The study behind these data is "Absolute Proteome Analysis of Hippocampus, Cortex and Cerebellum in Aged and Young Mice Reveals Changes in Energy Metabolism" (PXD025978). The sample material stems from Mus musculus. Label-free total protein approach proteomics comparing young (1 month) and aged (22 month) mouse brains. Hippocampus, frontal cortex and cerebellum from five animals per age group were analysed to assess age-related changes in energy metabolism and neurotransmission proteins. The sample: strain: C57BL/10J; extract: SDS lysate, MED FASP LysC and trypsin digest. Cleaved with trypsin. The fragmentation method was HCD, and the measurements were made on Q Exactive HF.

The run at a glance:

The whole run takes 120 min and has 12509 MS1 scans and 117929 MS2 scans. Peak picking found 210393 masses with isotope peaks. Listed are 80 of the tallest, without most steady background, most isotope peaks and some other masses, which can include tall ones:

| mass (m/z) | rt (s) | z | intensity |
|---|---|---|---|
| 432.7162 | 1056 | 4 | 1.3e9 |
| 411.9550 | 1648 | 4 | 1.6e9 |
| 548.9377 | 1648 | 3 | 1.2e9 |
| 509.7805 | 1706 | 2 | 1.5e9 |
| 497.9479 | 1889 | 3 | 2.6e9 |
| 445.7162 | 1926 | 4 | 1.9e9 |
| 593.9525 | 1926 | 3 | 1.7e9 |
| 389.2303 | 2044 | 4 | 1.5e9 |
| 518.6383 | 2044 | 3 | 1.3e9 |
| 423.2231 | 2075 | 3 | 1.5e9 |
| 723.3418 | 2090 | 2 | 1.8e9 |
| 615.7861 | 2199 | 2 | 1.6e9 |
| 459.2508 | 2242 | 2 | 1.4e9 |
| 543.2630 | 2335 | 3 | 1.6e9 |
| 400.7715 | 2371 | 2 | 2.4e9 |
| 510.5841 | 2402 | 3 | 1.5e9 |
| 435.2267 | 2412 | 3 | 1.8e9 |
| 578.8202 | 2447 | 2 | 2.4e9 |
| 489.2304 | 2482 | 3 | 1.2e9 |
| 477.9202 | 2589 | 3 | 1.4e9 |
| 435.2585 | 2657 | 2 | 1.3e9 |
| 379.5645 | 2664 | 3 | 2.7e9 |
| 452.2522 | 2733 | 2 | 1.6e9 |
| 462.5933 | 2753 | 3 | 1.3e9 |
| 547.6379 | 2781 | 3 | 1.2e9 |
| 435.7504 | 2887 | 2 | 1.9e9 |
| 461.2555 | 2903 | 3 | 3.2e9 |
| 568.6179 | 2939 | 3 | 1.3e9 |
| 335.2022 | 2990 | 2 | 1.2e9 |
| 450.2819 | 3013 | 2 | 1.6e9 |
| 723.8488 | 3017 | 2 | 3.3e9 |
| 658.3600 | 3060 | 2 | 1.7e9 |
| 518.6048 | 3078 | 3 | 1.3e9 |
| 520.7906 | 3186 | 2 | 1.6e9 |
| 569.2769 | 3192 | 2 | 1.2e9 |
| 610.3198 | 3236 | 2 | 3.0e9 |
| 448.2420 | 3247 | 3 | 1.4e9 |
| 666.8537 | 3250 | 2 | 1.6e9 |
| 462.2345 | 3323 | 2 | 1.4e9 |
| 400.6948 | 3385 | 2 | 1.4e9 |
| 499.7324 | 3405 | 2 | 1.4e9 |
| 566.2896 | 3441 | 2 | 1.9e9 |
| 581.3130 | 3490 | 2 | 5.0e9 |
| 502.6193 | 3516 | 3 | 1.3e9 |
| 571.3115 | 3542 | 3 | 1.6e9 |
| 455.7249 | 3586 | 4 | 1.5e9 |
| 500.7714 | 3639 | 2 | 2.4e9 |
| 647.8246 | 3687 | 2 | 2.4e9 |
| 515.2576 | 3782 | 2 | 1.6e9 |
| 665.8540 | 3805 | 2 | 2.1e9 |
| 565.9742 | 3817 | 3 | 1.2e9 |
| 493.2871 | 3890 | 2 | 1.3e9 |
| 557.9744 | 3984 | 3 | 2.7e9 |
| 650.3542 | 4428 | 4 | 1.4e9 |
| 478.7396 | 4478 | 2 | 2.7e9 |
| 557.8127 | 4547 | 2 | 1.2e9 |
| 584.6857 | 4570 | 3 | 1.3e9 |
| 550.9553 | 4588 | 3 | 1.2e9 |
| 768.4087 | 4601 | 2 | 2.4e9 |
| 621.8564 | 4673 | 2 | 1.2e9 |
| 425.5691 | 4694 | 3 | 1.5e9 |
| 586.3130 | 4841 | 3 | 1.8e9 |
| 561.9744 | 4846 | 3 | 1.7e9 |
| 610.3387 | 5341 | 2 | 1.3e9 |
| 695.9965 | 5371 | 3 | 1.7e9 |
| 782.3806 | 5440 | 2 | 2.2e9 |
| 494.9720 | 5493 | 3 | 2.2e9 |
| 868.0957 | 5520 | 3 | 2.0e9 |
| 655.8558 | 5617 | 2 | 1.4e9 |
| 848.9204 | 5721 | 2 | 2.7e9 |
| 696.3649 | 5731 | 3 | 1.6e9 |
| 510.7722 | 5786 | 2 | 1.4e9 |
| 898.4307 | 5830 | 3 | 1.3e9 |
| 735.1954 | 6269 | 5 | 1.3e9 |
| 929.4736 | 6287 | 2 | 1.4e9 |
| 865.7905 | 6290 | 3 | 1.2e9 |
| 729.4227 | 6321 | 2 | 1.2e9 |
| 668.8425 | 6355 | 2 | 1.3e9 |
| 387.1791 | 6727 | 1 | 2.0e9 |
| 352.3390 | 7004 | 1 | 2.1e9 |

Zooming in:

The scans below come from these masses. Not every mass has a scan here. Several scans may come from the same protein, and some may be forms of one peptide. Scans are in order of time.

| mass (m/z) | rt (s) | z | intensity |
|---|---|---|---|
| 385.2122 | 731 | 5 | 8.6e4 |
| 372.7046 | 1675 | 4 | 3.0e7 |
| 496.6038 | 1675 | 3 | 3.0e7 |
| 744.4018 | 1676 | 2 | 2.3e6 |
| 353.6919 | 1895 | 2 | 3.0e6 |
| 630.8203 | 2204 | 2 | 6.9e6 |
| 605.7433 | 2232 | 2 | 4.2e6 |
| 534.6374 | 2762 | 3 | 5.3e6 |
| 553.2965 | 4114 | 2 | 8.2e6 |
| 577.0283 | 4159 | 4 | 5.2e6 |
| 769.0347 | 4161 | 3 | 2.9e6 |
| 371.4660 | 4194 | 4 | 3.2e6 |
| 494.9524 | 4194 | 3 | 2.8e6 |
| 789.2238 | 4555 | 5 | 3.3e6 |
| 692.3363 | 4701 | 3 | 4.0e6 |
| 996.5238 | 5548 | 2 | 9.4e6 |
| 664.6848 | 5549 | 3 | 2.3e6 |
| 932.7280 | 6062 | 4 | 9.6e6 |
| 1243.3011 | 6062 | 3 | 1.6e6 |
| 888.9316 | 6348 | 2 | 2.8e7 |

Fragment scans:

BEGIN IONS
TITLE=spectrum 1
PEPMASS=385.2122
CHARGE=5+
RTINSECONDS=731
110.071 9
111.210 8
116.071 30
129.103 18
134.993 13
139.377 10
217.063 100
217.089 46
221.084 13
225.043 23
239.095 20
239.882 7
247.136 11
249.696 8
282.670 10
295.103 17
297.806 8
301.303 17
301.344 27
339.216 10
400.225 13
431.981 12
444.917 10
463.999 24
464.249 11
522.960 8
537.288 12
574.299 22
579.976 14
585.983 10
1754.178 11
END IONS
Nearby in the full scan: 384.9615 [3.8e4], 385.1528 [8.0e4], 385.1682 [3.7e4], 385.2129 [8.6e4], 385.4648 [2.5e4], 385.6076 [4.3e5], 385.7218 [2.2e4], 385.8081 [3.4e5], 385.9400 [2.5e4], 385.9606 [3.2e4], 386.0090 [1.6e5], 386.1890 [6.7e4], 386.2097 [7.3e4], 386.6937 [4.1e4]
Peptide: unknown

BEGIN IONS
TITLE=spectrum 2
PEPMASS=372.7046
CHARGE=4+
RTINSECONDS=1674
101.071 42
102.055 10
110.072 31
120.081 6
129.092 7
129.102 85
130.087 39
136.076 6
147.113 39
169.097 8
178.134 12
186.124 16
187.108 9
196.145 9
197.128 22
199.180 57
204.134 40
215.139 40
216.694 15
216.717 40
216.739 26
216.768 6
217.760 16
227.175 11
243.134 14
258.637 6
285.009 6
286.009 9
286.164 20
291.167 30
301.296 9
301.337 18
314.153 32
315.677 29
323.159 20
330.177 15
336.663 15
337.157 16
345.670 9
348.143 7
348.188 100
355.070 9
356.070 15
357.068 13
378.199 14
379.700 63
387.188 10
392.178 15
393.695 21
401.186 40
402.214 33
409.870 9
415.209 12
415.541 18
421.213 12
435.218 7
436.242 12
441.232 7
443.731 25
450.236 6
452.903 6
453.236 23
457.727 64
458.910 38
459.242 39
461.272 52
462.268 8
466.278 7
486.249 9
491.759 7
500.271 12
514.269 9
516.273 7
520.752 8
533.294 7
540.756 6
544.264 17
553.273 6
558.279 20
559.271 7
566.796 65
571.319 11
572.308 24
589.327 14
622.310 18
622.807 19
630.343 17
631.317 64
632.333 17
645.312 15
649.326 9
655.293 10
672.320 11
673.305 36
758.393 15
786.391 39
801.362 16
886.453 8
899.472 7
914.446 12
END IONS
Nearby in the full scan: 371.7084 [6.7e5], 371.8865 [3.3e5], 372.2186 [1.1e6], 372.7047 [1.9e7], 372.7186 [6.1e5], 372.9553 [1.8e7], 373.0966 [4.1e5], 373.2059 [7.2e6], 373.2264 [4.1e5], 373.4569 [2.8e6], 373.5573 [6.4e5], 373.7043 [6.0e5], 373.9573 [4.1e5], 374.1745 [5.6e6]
Peptide: LLESRYHQIGSGK
Assignment confidence: secure, 99%
Source protein: Heterogeneous nuclear ribonucleoprotein D-like (Hnrnpdl, Q9Z130)
Fragment matches: y4 = 348.188, y1-H2O = 129.102, y10²⁺ = 566.796, y11²⁺ = 631.317, a2 = 199.180, y5 = 461.272, imm Q = 101.071, y2 = 204.134, y1-NH3 = 130.087, y12³⁺ M+1 = 459.242, y1 = 147.113, y12³⁺ = 458.910, imm H = 110.072, y3 = 291.167, y6-NH3 = 572.308, y10-NH3²⁺ = 558.279, y6-H2O²⁺ = 286.164, y11-NH3²⁺ = 622.807, y11-H2O²⁺ = 622.310, int SRYH = 544.264, y2-H2O = 186.124, y4-H2O = 330.177, y6 = 589.327, y10³⁺ = 378.199, y11³⁺ = 421.213, y6-H2O = 571.319, b2 = 227.175, imm E = 102.055, y2-NH3 = 187.108, b8²⁺ = 514.269, b7 = 899.472, b7-H2O²⁺ = 441.232, b7²⁺ = 450.236, imm Y = 136.076

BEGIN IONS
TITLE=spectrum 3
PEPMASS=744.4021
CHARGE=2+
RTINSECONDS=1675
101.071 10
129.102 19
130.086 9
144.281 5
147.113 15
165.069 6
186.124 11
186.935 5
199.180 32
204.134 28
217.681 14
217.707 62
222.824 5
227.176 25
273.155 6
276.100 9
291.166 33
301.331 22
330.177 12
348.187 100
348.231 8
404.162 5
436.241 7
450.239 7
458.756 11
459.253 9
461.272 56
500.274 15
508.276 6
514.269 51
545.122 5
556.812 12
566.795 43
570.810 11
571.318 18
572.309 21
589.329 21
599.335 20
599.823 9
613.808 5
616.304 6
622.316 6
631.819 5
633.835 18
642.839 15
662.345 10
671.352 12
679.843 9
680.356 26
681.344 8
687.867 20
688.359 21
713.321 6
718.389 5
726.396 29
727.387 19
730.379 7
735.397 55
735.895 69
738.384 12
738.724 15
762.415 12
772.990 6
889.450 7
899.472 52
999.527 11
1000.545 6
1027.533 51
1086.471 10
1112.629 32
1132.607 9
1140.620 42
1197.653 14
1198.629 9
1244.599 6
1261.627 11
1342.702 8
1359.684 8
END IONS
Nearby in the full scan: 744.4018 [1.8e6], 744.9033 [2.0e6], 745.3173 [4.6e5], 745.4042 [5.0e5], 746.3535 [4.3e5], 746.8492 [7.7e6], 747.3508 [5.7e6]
Same neutral mass as scan 2, at another charge and at about the same time. Shared peaks include that scan's b8²⁺, y1, y2, y3, y4, y5, y6 and y10²⁺.
Peptide: LLESRYHQIGSGK
Assignment confidence: secure, 99%
Source protein: Heterogeneous nuclear ribonucleoprotein D-like (Hnrnpdl, Q9Z130)
Fragment matches: y4 = 348.187, prec-NH3²⁺ = 735.895, y5 = 461.272, prec-H2O²⁺ = 735.397, b7 = 899.472, b8²⁺ = 514.269, b8 = 1027.533, y10²⁺ = 566.795, b9 = 1140.620, y3 = 291.166, a2 = 199.180, y7 = 726.396, y2 = 204.134, b2 = 227.176, y6 = 589.329, y6-NH3 = 572.309, y12²⁺ = 687.867, y1-H2O = 129.102, b11-H2O²⁺ = 633.835, y6-H2O = 571.318, b11²⁺ = 642.839, y1 = 147.113, y4-H2O = 330.177, b6 = 762.415, b12²⁺ = 671.352, y2-H2O = 186.124, y11 = 1261.627, b9²⁺ = 570.810, imm Q = 101.071, b12-H2O²⁺ = 662.345, y1-NH3 = 130.086, b7²⁺ = 450.239, y8 = 889.450, y11-H2O²⁺ = 622.316, y11-NH3 = 1244.599, y3-H2O = 273.155

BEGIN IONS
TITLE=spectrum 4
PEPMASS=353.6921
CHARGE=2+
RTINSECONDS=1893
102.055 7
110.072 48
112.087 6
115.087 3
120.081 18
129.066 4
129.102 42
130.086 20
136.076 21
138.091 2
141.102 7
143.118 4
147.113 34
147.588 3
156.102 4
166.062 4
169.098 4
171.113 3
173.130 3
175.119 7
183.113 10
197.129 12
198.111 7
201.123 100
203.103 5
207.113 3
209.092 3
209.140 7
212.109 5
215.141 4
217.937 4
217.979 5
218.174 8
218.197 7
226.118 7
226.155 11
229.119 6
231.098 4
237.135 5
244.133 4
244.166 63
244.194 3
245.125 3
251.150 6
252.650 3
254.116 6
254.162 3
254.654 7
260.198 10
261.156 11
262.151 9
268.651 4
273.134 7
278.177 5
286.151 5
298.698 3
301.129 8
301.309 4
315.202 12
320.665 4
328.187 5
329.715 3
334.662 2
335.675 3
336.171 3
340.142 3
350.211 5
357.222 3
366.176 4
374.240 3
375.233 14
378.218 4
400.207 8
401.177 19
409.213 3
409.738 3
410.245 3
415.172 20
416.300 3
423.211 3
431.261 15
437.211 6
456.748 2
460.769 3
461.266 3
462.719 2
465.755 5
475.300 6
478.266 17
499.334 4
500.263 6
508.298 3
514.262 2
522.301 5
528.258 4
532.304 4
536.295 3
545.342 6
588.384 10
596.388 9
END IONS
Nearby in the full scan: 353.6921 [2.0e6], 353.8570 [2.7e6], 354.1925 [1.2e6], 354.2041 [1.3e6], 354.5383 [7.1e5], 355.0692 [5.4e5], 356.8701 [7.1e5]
Peptide: unassigned

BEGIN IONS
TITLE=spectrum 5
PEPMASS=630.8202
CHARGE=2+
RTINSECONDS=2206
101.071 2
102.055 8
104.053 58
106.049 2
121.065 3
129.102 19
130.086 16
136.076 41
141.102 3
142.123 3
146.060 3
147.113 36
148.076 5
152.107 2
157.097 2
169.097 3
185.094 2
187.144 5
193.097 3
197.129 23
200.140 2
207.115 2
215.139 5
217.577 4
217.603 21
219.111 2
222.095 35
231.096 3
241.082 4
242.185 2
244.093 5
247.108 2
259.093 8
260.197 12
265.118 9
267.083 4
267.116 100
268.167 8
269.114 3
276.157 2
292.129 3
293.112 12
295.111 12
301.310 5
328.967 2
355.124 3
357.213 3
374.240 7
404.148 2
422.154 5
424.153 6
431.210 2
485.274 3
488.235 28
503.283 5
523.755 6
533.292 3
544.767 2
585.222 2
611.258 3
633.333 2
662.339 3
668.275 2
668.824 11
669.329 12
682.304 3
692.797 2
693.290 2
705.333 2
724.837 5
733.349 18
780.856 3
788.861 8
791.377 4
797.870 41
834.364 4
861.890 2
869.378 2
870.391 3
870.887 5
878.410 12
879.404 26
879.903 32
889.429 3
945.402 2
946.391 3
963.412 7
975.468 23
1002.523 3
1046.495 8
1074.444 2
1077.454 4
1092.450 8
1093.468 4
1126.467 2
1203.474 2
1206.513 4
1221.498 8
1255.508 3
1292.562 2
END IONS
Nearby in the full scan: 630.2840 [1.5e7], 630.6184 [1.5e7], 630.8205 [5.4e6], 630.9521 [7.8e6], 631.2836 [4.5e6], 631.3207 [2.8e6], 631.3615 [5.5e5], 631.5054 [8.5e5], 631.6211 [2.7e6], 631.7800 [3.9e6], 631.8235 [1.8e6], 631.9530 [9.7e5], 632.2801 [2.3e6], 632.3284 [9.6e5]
Peptide: LTAPSEEASVEK
Assignment confidence: secure, 99%
Source protein: Protein phosphatase 1 regulatory subunit 16A (Ppp1r16a, Q923M0)
Fragment matches: y1 = 147.113, y9²⁺ = 488.235, b2-H2O = 197.129, y9 = 975.468, y1-H2O = 129.102, y1-NH3 = 130.086, y8 = 878.410, b3-H2O = 268.167, y10 = 1046.495, imm E = 102.055, y10²⁺ = 523.755, b2 = 215.139, a2 = 187.144, y7 = 791.377, y6 = 662.339, y3-H2O = 357.213, y5 = 533.292, y2 = 276.157
Likely also present: MYEEYQRQEEENIK (3+, m/z 630.28): y2 = 260.197, b2 = 295.111, y3 = 374.240, b3 = 424.153, y4 = 503.283, y7 = 889.429

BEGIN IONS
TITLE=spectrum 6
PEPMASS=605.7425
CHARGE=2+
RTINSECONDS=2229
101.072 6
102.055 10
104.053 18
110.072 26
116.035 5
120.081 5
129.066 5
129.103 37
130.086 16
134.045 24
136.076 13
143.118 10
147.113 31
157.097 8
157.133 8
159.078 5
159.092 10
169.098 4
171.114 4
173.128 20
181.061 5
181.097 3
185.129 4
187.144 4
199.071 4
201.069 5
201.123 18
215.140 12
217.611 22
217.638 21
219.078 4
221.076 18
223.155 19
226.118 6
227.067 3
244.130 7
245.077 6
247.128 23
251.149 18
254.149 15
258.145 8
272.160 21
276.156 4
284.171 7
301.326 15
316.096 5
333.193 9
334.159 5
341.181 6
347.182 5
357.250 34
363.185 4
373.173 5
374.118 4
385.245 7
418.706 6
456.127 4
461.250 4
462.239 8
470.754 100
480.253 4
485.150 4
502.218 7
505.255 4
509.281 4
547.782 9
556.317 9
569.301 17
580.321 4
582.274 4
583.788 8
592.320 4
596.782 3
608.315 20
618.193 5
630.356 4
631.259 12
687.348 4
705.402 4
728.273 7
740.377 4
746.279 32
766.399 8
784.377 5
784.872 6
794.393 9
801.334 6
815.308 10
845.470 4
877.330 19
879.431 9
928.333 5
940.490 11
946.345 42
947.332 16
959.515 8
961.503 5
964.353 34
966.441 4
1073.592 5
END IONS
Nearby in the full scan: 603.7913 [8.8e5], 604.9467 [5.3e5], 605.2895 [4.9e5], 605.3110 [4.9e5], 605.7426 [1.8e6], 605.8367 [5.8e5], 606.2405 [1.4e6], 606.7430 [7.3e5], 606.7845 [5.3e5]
Peptide: KDEEEDMSLD
Assignment confidence: secure, 99%
Source protein: Proteasomal ubiquitin receptor ADRM1 (Adrm1, Q9JKV1)
Fragment matches: b8-H2O = 946.345, b8 = 964.353, b6 = 746.279, y1 = 134.045, y2 = 247.128, b7 = 877.330, imm M = 104.053, b8-NH3 = 947.332, b5 = 631.259, imm E = 102.055, b6-H2O = 728.273, b4 = 502.218, b2 = 244.130, b2-H2O = 226.118, y1-H2O = 116.035, b3 = 373.173, y3 = 334.159, int DEE = 374.118
Likely also present: HLNVQIAASEK (2+, m/z 605.33): y1 = 147.113, b2 = 251.149, y2 = 276.156, b5 = 592.320, b6 = 705.402, y8 = 845.470, y9 = 959.515

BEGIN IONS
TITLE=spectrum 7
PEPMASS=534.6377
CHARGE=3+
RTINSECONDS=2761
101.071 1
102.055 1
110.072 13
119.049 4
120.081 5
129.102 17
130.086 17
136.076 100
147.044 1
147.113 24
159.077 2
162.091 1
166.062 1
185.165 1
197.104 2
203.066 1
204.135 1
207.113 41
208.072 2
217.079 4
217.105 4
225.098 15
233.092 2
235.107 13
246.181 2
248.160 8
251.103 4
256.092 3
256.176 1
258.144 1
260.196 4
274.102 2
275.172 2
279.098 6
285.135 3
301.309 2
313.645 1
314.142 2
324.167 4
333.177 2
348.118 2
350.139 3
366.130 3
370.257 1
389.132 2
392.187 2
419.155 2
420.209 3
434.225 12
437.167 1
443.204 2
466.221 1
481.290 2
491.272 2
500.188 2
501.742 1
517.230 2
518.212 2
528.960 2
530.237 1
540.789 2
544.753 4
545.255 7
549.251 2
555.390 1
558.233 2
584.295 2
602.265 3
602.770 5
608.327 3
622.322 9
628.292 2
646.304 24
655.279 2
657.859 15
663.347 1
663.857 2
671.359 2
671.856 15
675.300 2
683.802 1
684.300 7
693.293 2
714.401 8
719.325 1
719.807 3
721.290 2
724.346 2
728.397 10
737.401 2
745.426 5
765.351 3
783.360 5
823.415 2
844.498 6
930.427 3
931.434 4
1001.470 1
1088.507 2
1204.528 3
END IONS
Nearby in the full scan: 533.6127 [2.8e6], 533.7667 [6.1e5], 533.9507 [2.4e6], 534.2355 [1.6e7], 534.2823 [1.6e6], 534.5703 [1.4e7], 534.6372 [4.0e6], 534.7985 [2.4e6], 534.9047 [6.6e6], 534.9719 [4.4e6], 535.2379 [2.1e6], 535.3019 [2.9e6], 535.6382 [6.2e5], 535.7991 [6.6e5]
Peptide: RVPQCPSGRVYVLK
Assignment confidence: secure, 99%
Source protein: Proteasomal ubiquitin receptor ADRM1 (Adrm1, Q9JKV1)
Fragment matches: imm Y = 136.076, y1 = 147.113, y1-H2O = 129.102, y1-NH3 = 130.086, b12²⁺ = 671.856, b13²⁺ = 728.397, b11²⁺ = 622.322, y13-H2O²⁺ = 714.401, b2-NH3²⁺ = 120.081, y2 = 260.196, b10²⁺ = 540.789, b5 = 584.295, b4 = 481.290, prec-NH3³⁺ = 528.960, imm Q = 101.071, b2 = 256.176

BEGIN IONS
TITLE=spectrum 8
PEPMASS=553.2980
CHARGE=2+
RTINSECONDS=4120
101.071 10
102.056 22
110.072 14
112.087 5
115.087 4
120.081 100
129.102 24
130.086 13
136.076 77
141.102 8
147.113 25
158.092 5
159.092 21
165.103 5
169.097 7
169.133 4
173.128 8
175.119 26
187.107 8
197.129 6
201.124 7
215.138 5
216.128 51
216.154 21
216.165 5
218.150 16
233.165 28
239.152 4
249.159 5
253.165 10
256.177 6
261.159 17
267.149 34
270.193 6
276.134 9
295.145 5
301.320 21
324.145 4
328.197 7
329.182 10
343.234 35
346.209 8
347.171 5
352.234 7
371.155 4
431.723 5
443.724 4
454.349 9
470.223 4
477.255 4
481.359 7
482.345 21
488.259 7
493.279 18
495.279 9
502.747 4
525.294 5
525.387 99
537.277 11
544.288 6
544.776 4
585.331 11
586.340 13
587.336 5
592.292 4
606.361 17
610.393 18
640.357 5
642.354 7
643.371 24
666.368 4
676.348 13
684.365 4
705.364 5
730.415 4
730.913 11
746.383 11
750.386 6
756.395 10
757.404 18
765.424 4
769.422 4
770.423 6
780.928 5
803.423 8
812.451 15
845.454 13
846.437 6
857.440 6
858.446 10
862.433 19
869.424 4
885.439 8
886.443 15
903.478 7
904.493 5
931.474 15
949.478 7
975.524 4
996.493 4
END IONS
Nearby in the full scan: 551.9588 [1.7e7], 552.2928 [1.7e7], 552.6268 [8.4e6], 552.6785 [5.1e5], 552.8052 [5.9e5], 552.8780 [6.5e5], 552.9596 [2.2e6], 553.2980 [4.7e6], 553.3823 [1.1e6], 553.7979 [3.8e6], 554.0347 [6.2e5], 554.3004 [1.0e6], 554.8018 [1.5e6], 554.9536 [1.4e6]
Peptide: [Acetyl]-ALWRAYQR
Assignment confidence: secure, 98%
Source protein: Mitochondrial inner membrane protein Mpv17 (Mpv17, P19258)
Fragment matches: imm Y = 136.076, y1 = 175.119, imm W = 159.092, y6-NH3 = 862.433, b7 = 931.474, y5-NH3 = 676.348, y4 = 537.277, imm Q = 101.071, b6 = 803.423, y7-NH3²⁺ = 488.259, a7 = 903.478, prec-H2O²⁺ = 544.288, y1-NH3 = 158.092, imm R-NH3 = 112.087, b5 = 640.357, y6-NH3²⁺ = 431.723, y7-NH3 = 975.524

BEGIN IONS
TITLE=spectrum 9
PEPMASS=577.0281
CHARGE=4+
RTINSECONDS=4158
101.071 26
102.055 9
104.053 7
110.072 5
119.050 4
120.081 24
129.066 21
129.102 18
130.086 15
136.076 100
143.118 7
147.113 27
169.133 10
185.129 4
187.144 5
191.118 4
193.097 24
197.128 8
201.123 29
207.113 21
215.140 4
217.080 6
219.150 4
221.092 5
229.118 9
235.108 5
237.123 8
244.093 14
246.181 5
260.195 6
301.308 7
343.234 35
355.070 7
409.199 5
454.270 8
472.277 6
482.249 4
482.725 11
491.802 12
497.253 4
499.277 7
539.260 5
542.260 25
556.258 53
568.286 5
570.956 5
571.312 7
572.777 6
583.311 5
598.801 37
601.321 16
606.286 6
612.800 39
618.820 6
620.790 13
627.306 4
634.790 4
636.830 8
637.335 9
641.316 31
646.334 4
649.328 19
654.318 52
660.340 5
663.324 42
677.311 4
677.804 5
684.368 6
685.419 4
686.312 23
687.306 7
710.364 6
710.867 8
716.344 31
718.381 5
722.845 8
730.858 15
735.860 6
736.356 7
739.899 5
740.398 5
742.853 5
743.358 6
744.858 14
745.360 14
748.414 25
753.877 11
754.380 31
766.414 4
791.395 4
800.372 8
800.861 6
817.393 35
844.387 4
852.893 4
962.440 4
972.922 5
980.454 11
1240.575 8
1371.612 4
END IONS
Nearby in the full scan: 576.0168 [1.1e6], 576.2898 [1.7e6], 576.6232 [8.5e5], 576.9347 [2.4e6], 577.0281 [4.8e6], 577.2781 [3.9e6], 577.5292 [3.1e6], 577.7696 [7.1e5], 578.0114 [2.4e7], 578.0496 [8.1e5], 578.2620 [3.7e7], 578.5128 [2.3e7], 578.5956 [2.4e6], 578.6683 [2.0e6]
Peptide: TNERRGFCFITYTDEEPVK
Assignment confidence: secure, 99%
Source protein: Heterogeneous nuclear ribonucleoprotein D-like (Hnrnpdl, Q9Z130)
Fragment matches: imm Y = 136.076, b9²⁺ = 556.258, y16³⁺ = 654.318, b11²⁺ = 663.324, b10²⁺ = 612.800, y3 = 343.234, y7 = 817.393, y6 = 716.344, y1 = 147.113, imm F = 120.081, y1-H2O = 129.102, y5 = 601.321, y1-NH3 = 130.086, int NE = 244.093, b12²⁺ M+1 = 745.360, b12²⁺ = 744.858, y8 = 980.454, b8²⁺ = 482.725, int PV-CO = 169.133, imm E = 102.055, y7-NH3 = 800.372, y4-H2O = 454.270, int PV = 197.128, b17³⁺ = 687.306, int TD = 217.080, prec-NH3⁴⁺ = 572.777, y4 = 472.277, y7²⁺ = 409.199, y5-H2O = 583.311, b16-H2O²⁺ = 972.922, int IT-CO = 187.144, y2 = 246.181, b14-NH3²⁺ = 844.387, int IT = 215.140, y8-H2O = 962.440, b14²⁺ = 852.893

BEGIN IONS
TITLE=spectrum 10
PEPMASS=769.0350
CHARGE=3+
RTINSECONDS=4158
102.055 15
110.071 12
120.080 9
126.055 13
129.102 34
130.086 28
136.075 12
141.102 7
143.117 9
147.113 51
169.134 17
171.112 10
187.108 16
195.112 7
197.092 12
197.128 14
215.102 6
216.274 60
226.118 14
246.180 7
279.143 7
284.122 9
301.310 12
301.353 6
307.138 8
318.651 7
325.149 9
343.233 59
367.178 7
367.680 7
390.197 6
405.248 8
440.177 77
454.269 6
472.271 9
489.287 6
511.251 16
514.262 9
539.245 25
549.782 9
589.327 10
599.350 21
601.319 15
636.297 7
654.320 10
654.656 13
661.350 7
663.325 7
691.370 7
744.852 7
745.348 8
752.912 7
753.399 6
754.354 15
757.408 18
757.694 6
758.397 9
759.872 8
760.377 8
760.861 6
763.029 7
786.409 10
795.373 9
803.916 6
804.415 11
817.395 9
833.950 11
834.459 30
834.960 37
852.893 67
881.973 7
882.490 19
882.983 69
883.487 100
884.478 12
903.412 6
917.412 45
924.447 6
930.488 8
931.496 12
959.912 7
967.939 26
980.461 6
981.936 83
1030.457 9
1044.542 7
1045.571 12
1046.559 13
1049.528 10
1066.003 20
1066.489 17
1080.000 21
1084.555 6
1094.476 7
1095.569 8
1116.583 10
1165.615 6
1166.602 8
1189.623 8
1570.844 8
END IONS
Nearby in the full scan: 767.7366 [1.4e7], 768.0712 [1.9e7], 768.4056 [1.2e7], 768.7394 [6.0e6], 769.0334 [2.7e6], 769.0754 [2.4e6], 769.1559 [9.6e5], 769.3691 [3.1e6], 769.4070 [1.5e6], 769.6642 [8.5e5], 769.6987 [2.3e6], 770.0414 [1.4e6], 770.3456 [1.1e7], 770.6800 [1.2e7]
The same neutral mass as scan 9, at another charge and at about the same time. The peaks in common include scan 9's b14²⁺, y1, y2, y3, y4, y5, y7 and y8.
Peptide: TNERRGFCFITYTDEEPVK
Assignment confidence: probable, 90%
Source protein: Heterogeneous nuclear ribonucleoprotein D-like (Hnrnpdl, Q9Z130)
Fragment matches: b16²⁺ = 981.936, b14²⁺ = 852.893, y3 = 343.233, y1 = 147.113, b15²⁺ = 917.412, y1-H2O = 129.102, y1-NH3 = 130.086, b18²⁺ = 1080.000, y5 = 601.319, imm E = 102.055, imm Y = 136.075, b11-H2O²⁺ = 654.320, imm F = 120.080, b13²⁺ = 795.373, y4 = 472.271, b17²⁺ = 1030.457, y7 = 817.395, b12²⁺ M+1 = 745.348, prec-H2O³⁺ = 763.029, y2 = 246.180, b12²⁺ = 744.852, b9-NH3 = 1094.476, b11²⁺ = 663.325, y8 = 980.461, y4-H2O = 454.269

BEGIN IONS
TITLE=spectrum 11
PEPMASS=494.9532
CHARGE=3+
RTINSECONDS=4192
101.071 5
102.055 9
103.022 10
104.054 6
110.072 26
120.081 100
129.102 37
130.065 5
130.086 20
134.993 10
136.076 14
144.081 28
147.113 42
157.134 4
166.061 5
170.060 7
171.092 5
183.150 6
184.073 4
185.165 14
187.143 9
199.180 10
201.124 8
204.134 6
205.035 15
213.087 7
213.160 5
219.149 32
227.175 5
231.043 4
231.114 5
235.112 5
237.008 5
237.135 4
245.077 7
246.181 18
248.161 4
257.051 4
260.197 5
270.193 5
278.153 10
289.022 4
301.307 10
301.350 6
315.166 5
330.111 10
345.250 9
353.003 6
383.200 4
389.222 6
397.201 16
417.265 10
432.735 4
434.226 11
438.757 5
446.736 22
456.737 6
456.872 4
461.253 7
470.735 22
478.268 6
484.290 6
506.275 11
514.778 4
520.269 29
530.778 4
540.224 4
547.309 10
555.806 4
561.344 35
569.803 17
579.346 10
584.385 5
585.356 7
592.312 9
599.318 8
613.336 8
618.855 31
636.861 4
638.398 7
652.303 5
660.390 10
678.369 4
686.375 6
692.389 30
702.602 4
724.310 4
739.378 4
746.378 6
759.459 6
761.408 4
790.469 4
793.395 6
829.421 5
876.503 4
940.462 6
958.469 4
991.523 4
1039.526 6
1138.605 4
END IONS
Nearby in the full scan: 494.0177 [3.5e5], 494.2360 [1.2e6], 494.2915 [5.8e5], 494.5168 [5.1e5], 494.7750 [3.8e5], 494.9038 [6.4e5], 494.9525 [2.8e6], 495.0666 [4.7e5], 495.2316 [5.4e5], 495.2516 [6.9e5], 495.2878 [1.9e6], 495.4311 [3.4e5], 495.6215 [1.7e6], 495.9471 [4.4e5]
Peptide: VFDVRLN[Deamidated]GHVVVK
Assignment confidence: probable, 95%
Source protein: Malectin (Mlec, Q6ZQI3)
Fragment matches: imm F = 120.081, y1 = 147.113, y1-H2O = 129.102, y10²⁺ = 561.344, a2 = 219.149, y11²⁺ = 618.855, y12²⁺ = 692.389, b9²⁺ = 520.269, imm H = 110.072, y1-NH3 = 130.086, y2 = 246.181, b10²⁺ = 569.803, y3 = 345.250, y6 = 638.398, int DVRL = 484.290, b9 = 1039.526, b10 = 1138.605

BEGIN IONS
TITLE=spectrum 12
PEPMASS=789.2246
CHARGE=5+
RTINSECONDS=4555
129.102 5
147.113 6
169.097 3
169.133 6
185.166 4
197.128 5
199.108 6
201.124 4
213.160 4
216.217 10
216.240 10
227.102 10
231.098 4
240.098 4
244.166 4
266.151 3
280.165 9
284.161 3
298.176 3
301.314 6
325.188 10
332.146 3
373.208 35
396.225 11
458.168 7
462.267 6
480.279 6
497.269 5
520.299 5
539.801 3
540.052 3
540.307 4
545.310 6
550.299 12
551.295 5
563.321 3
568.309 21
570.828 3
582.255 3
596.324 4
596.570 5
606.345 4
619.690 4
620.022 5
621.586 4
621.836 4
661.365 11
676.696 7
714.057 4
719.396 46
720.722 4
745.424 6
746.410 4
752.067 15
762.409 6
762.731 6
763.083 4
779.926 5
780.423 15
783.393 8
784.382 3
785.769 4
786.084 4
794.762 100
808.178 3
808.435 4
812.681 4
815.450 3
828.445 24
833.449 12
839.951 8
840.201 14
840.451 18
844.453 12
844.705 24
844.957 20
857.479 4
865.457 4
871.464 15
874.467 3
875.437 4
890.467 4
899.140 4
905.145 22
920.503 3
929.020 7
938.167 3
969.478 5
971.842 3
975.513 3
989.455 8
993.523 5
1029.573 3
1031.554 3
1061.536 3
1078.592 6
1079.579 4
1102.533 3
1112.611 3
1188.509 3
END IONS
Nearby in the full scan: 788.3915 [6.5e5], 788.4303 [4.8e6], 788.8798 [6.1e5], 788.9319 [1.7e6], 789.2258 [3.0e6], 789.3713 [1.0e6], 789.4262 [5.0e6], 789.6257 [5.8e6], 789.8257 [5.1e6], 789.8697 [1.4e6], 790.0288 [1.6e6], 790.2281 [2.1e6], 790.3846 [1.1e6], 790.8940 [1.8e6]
Peptide: TAPVQAPPAPVTVTETPEPAMPSGVYRPPGARLTTTRK
Assignment confidence: probable, 90%
Source protein: Protein CDV3 (Cdv3, Q4VAA2)
Fragment matches: y22³⁺ = 794.762, y20³⁺ = 719.396, y23³⁺ = 828.445, y25³⁺ = 905.145, b6 = 568.309, y24³⁺ = 871.464, b9 = 833.449, b6-H2O = 550.299, int APVQ = 396.225, int PVQ = 325.188, int PVT-H2O = 280.165, y17²⁺ = 929.020, b8 = 762.409, y1 = 147.113, y20²⁺ = 1078.592, b5 = 497.269, y17³⁺ M+1 = 620.022, y1-H2O = 129.102, y17³⁺ = 619.690, y26³⁺ = 938.167, b11 = 1029.573, int PPAPVT = 563.321, y17-NH3²⁺ = 920.503, int APP = 266.151, y27³⁺ = 971.842, b12-H2O = 1112.611, int TET = 332.146, int PVT = 298.176, b9-H2O = 815.450

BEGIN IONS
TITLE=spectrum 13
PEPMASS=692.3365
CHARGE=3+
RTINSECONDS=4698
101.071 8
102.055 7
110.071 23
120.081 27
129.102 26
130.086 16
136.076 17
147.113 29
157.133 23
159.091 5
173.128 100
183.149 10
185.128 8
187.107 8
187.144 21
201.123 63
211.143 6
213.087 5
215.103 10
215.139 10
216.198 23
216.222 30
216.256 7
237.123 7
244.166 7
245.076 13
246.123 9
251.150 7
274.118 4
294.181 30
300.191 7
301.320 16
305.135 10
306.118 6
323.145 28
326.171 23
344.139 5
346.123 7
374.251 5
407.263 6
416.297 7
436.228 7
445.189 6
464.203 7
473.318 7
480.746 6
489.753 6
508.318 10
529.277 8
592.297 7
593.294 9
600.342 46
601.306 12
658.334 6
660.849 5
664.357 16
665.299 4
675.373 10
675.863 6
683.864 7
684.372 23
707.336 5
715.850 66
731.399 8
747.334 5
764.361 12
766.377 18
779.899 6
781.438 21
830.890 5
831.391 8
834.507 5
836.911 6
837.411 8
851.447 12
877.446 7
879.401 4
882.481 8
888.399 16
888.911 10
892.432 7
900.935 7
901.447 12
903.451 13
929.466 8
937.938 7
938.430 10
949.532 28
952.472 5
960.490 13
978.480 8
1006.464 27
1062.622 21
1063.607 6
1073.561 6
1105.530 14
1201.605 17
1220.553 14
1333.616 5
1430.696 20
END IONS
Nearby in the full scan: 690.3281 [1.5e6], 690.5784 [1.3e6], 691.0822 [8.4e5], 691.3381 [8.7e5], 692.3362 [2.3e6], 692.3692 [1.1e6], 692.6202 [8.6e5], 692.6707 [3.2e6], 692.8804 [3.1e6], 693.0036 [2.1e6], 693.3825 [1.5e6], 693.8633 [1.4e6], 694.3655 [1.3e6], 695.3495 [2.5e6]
Peptide: SLVDETPLDVCGDEEVRAK
Assignment confidence: secure, 99%
Source protein: Protein phosphatase 1 regulatory subunit 16A (Ppp1r16a, Q923M0)
Fragment matches: a2 = 173.128, y13²⁺ = 715.850, b2 = 201.123, y1 = 147.113, y9 = 1006.464, y1-H2O = 129.102, int PLD = 326.171, y13 = 1430.696, y14²⁺ = 766.377, y16²⁺ = 888.399, y1-NH3 = 130.086, y11 = 1220.553, y10 = 1105.530, y8 = 903.451, y6 = 731.399, y15²⁺ M+1 = 831.391, y17²⁺ = 937.938, imm E = 102.055, int DET = 346.123, b3 = 300.191, y4 = 473.318, int VDET = 445.189, y15²⁺ = 830.890, y13-NH3²⁺ = 707.336, y3 = 374.251, b9-H2O = 952.472, y16-H2O²⁺ = 879.401

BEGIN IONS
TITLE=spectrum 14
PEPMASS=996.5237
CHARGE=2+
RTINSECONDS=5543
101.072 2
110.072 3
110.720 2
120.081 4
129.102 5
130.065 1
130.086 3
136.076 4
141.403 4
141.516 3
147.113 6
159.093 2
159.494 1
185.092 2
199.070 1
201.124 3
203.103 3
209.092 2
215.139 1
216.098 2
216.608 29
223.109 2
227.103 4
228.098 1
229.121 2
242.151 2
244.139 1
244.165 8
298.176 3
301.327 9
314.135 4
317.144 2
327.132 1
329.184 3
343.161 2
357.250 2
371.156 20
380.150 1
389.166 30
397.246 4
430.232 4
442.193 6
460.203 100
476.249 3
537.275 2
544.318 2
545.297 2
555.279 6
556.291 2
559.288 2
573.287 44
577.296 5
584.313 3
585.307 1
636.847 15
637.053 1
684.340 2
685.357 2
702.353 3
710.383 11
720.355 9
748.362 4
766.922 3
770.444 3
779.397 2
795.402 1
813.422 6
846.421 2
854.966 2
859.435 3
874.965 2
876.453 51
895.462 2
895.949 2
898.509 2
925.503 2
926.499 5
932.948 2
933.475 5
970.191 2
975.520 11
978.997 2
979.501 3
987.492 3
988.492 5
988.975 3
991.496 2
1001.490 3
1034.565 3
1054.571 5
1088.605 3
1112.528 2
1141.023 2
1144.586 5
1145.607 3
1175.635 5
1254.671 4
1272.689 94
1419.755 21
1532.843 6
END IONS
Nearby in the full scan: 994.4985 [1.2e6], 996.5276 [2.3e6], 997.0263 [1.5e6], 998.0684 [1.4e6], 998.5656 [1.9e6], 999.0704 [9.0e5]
Peptide: [Acetyl]-TTSGALFPSLVPGSRGSSTK
Assignment confidence: secure, 99%
Source protein: Proteasomal ubiquitin receptor ADRM1 (Adrm1, Q9JKV1)
Fragment matches: b5 = 460.203, y13 = 1272.689, y9 = 876.453, b6 = 573.287, b4 = 389.166, y14 = 1419.755, b4-H2O = 371.156, y13²⁺ = 636.847, y10 = 975.520, y14²⁺ = 710.383, b7 = 720.355, b6-H2O = 555.279, y1 = 147.113, y15 = 1532.843, b5-H2O = 442.193, y12 = 1175.635, y1-H2O = 129.102, imm F = 120.081, b3-H2O = 314.135, y13-H2O = 1254.671, b2-H2O = 227.103, int PSLV = 397.246, int PSL = 298.176, y11 = 1088.605, y15²⁺ = 766.922, int SL = 201.124, y1-NH3 = 130.086, int SGAL = 329.184, int SGA = 216.098, int GAL = 242.151, int TSGA = 317.144, y8 = 779.397, int PS = 185.092, int SR = 244.139

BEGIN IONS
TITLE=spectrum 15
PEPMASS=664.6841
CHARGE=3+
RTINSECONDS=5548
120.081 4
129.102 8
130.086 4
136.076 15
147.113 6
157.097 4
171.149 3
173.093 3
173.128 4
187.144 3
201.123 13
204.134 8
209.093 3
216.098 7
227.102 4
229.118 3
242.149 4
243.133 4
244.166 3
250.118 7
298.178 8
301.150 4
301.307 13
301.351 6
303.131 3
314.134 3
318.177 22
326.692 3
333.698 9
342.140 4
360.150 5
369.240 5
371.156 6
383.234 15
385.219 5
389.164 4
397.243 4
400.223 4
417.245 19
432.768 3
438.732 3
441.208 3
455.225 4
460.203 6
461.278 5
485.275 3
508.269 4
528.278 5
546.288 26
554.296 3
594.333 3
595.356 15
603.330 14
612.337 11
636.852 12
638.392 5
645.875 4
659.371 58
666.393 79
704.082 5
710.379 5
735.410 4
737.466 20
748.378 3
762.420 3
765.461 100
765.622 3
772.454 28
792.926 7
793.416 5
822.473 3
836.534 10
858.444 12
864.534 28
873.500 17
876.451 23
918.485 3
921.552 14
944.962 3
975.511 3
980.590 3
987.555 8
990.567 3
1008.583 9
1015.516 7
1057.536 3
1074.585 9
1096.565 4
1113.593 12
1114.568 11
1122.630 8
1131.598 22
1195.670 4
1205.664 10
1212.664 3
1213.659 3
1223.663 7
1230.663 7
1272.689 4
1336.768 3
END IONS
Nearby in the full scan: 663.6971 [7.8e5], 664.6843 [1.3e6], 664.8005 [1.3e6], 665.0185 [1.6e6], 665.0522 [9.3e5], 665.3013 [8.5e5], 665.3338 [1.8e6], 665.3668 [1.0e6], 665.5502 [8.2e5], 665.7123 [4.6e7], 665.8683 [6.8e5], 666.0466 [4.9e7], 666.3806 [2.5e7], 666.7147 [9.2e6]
Same neutral mass as scan 14, in a different charge state and at about the same time. Shared peaks include scan 14's b4, b5, y1, y9, y10, y13, y13²⁺ and y14²⁺.
Peptide: [Acetyl]-TTSGALFPSLVPGSRGSSTK
Assignment confidence: probable, 90%
Source protein: Proteasomal ubiquitin receptor ADRM1 (Adrm1, Q9JKV1)
Fragment matches: y9 = 876.451, y6²⁺ = 318.177, y13²⁺ = 636.852, y9-H2O = 858.444, y1-H2O = 129.102, b5 = 460.203, b4-H2O = 371.156, y1 = 147.113, y14²⁺ = 710.379, y13 = 1272.689, b4 = 389.164, b2-H2O = 227.102, imm F = 120.081, y1-NH3 = 130.086, b3-H2O = 314.134, b12 = 1213.659, y9²⁺ = 438.732, y10 = 975.511

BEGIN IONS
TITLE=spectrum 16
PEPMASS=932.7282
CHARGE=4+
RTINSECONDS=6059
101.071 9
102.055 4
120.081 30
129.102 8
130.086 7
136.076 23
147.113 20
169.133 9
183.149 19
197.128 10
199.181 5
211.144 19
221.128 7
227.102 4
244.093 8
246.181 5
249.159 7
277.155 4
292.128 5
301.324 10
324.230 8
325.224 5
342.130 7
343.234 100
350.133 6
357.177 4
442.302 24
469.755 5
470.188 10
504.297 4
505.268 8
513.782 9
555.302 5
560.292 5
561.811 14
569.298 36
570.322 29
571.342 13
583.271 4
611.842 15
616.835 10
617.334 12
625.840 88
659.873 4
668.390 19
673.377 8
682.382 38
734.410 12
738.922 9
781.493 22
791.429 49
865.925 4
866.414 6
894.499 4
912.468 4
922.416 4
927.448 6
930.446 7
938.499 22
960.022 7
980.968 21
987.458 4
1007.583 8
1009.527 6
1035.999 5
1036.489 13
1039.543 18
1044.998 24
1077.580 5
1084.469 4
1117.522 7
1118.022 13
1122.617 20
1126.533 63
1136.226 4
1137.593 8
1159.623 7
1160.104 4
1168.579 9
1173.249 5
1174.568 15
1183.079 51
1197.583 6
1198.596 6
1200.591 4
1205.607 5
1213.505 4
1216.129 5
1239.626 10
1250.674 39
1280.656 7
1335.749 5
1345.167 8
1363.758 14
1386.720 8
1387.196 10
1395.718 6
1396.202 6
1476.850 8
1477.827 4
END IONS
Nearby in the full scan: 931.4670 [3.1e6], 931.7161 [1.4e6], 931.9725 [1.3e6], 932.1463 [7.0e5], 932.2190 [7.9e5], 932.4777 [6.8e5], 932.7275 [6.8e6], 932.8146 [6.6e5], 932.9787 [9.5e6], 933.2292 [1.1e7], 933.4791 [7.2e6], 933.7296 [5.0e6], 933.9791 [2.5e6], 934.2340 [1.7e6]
Peptide: LPILRSTPEDQILYQTERYNEETFGYEVPVK
Assignment confidence: secure, 99%
Source protein: Malectin (Mlec, Q6ZQI3)
Fragment matches: y3 = 343.234, b11²⁺ = 625.840, y18²⁺ = 1126.533, y19²⁺ = 1183.079, y7 = 791.429, b11 = 1250.674, b12²⁺ = 682.382, imm F = 120.081, y17²⁺ = 1044.998, y4 = 442.302, imm Y = 136.076, y8 = 938.499, b7 = 781.493, y16²⁺ = 980.968, y1 = 147.113, b10 = 1122.617, b2 = 211.144, a2 = 183.149, y9 = 1039.543, y19-NH3²⁺ = 1174.568, b12 = 1363.758, b10²⁺ = 561.811, y5 = 571.342, y18-NH3²⁺ = 1118.022, y17-NH3²⁺ = 1036.489, b11-NH3²⁺ = 617.334, y6 = 734.410, int VP = 197.128, y20²⁺ = 1239.626, b11-H2O²⁺ = 616.835, b23-NH3²⁺ = 1387.196, int PEDQ = 470.188, imm Q = 101.071, y10 = 1168.579, int VP-CO = 169.133, b13²⁺ = 738.922, b3 = 324.230, b22²⁺ = 1345.167, b12-H2O²⁺ = 673.377, int DQ = 244.093, b9 = 1007.583, b13 = 1476.850, y1-H2O = 129.102, y18-H2O²⁺ = 1117.522, y15²⁺ = 930.446, b21²⁺ = 1280.656, int LY-CO = 249.159, y1-NH3 = 130.086, int PED = 342.130, int GYE = 350.133, y2 = 246.181, y8²⁺ = 469.755, y3-H2O = 325.224, b18²⁺ = 1077.580, b20²⁺ = 1216.129, y17-H2O²⁺ = 1035.999, y30³⁺ = 1205.607, int YQ = 292.128, y29³⁺ = 1173.249, int PE = 227.102, int PEDQI = 583.271, int LY = 277.155, y14²⁺ = 865.925, imm E = 102.055, int DQI = 357.177, b9²⁺ = 504.297

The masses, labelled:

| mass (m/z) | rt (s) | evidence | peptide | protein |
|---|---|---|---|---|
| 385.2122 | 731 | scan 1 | unassigned | - |
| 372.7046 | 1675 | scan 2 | LLESRYHQIGSGK | Hnrnpdl |
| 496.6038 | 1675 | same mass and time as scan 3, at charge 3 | LLESRYHQIGSGK | Hnrnpdl |
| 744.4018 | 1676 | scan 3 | LLESRYHQIGSGK | Hnrnpdl |
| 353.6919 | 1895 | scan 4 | unassigned | - |
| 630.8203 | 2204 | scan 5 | LTAPSEEASVEK | Ppp1r16a |
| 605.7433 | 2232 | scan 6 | KDEEEDMSLD | Adrm1 |
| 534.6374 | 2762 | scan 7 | RVPQCPSGRVYVLK | Adrm1 |
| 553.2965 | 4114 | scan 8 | [Acetyl]-ALWRAYQR | Mpv17 |
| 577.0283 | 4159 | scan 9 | TNERRGFCFITYTDEEPVK | Hnrnpdl |
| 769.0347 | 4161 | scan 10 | TNERRGFCFITYTDEEPVK | Hnrnpdl |
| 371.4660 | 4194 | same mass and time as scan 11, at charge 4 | VFDVRLN[Deamidated]GHVVVK | Mlec |
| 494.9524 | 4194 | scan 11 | VFDVRLN[Deamidated]GHVVVK | Mlec |
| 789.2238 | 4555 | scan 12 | TAPVQAPPAPVTVTETPEPAMPSGVYRPPGARLTTTRK | Cdv3 |
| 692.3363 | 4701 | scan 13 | SLVDETPLDVCGDEEVRAK | Ppp1r16a |
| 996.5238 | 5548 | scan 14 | [Acetyl]-TTSGALFPSLVPGSRGSSTK | Adrm1 |
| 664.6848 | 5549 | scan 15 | [Acetyl]-TTSGALFPSLVPGSRGSSTK | Adrm1 |
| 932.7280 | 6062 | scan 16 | LPILRSTPEDQILYQTERYNEETFGYEVPVK | Mlec |
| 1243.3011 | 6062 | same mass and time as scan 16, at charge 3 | LPILRSTPEDQILYQTERYNEETFGYEVPVK | Mlec |
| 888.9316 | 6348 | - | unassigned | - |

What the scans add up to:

- Scans 2, 3, 9 and 10: 2 peptides of Heterogeneous nuclear ribonucleoprotein D-like (Hnrnpdl, Q9Z130). These scans cover residues 151-169 and 171-183 of its 301 residues.
- Scans 5 and 13: 2 peptides of Protein phosphatase 1 regulatory subunit 16A (Ppp1r16a, Q923M0). These scans cover residues 295-313 and 506-517 of its 524 residues.
- Scans 6, 7, 14 and 15: 3 peptides of Proteasomal ubiquitin receptor ADRM1 (Adrm1, Q9JKV1). These scans cover residues 2-21, 84-97 and 398-407 of its 407 residues.
- Scans 11 and 16: 2 peptides of Malectin (Mlec, Q6ZQI3). These scans cover residues 85-115 and 138-150 of its 291 residues.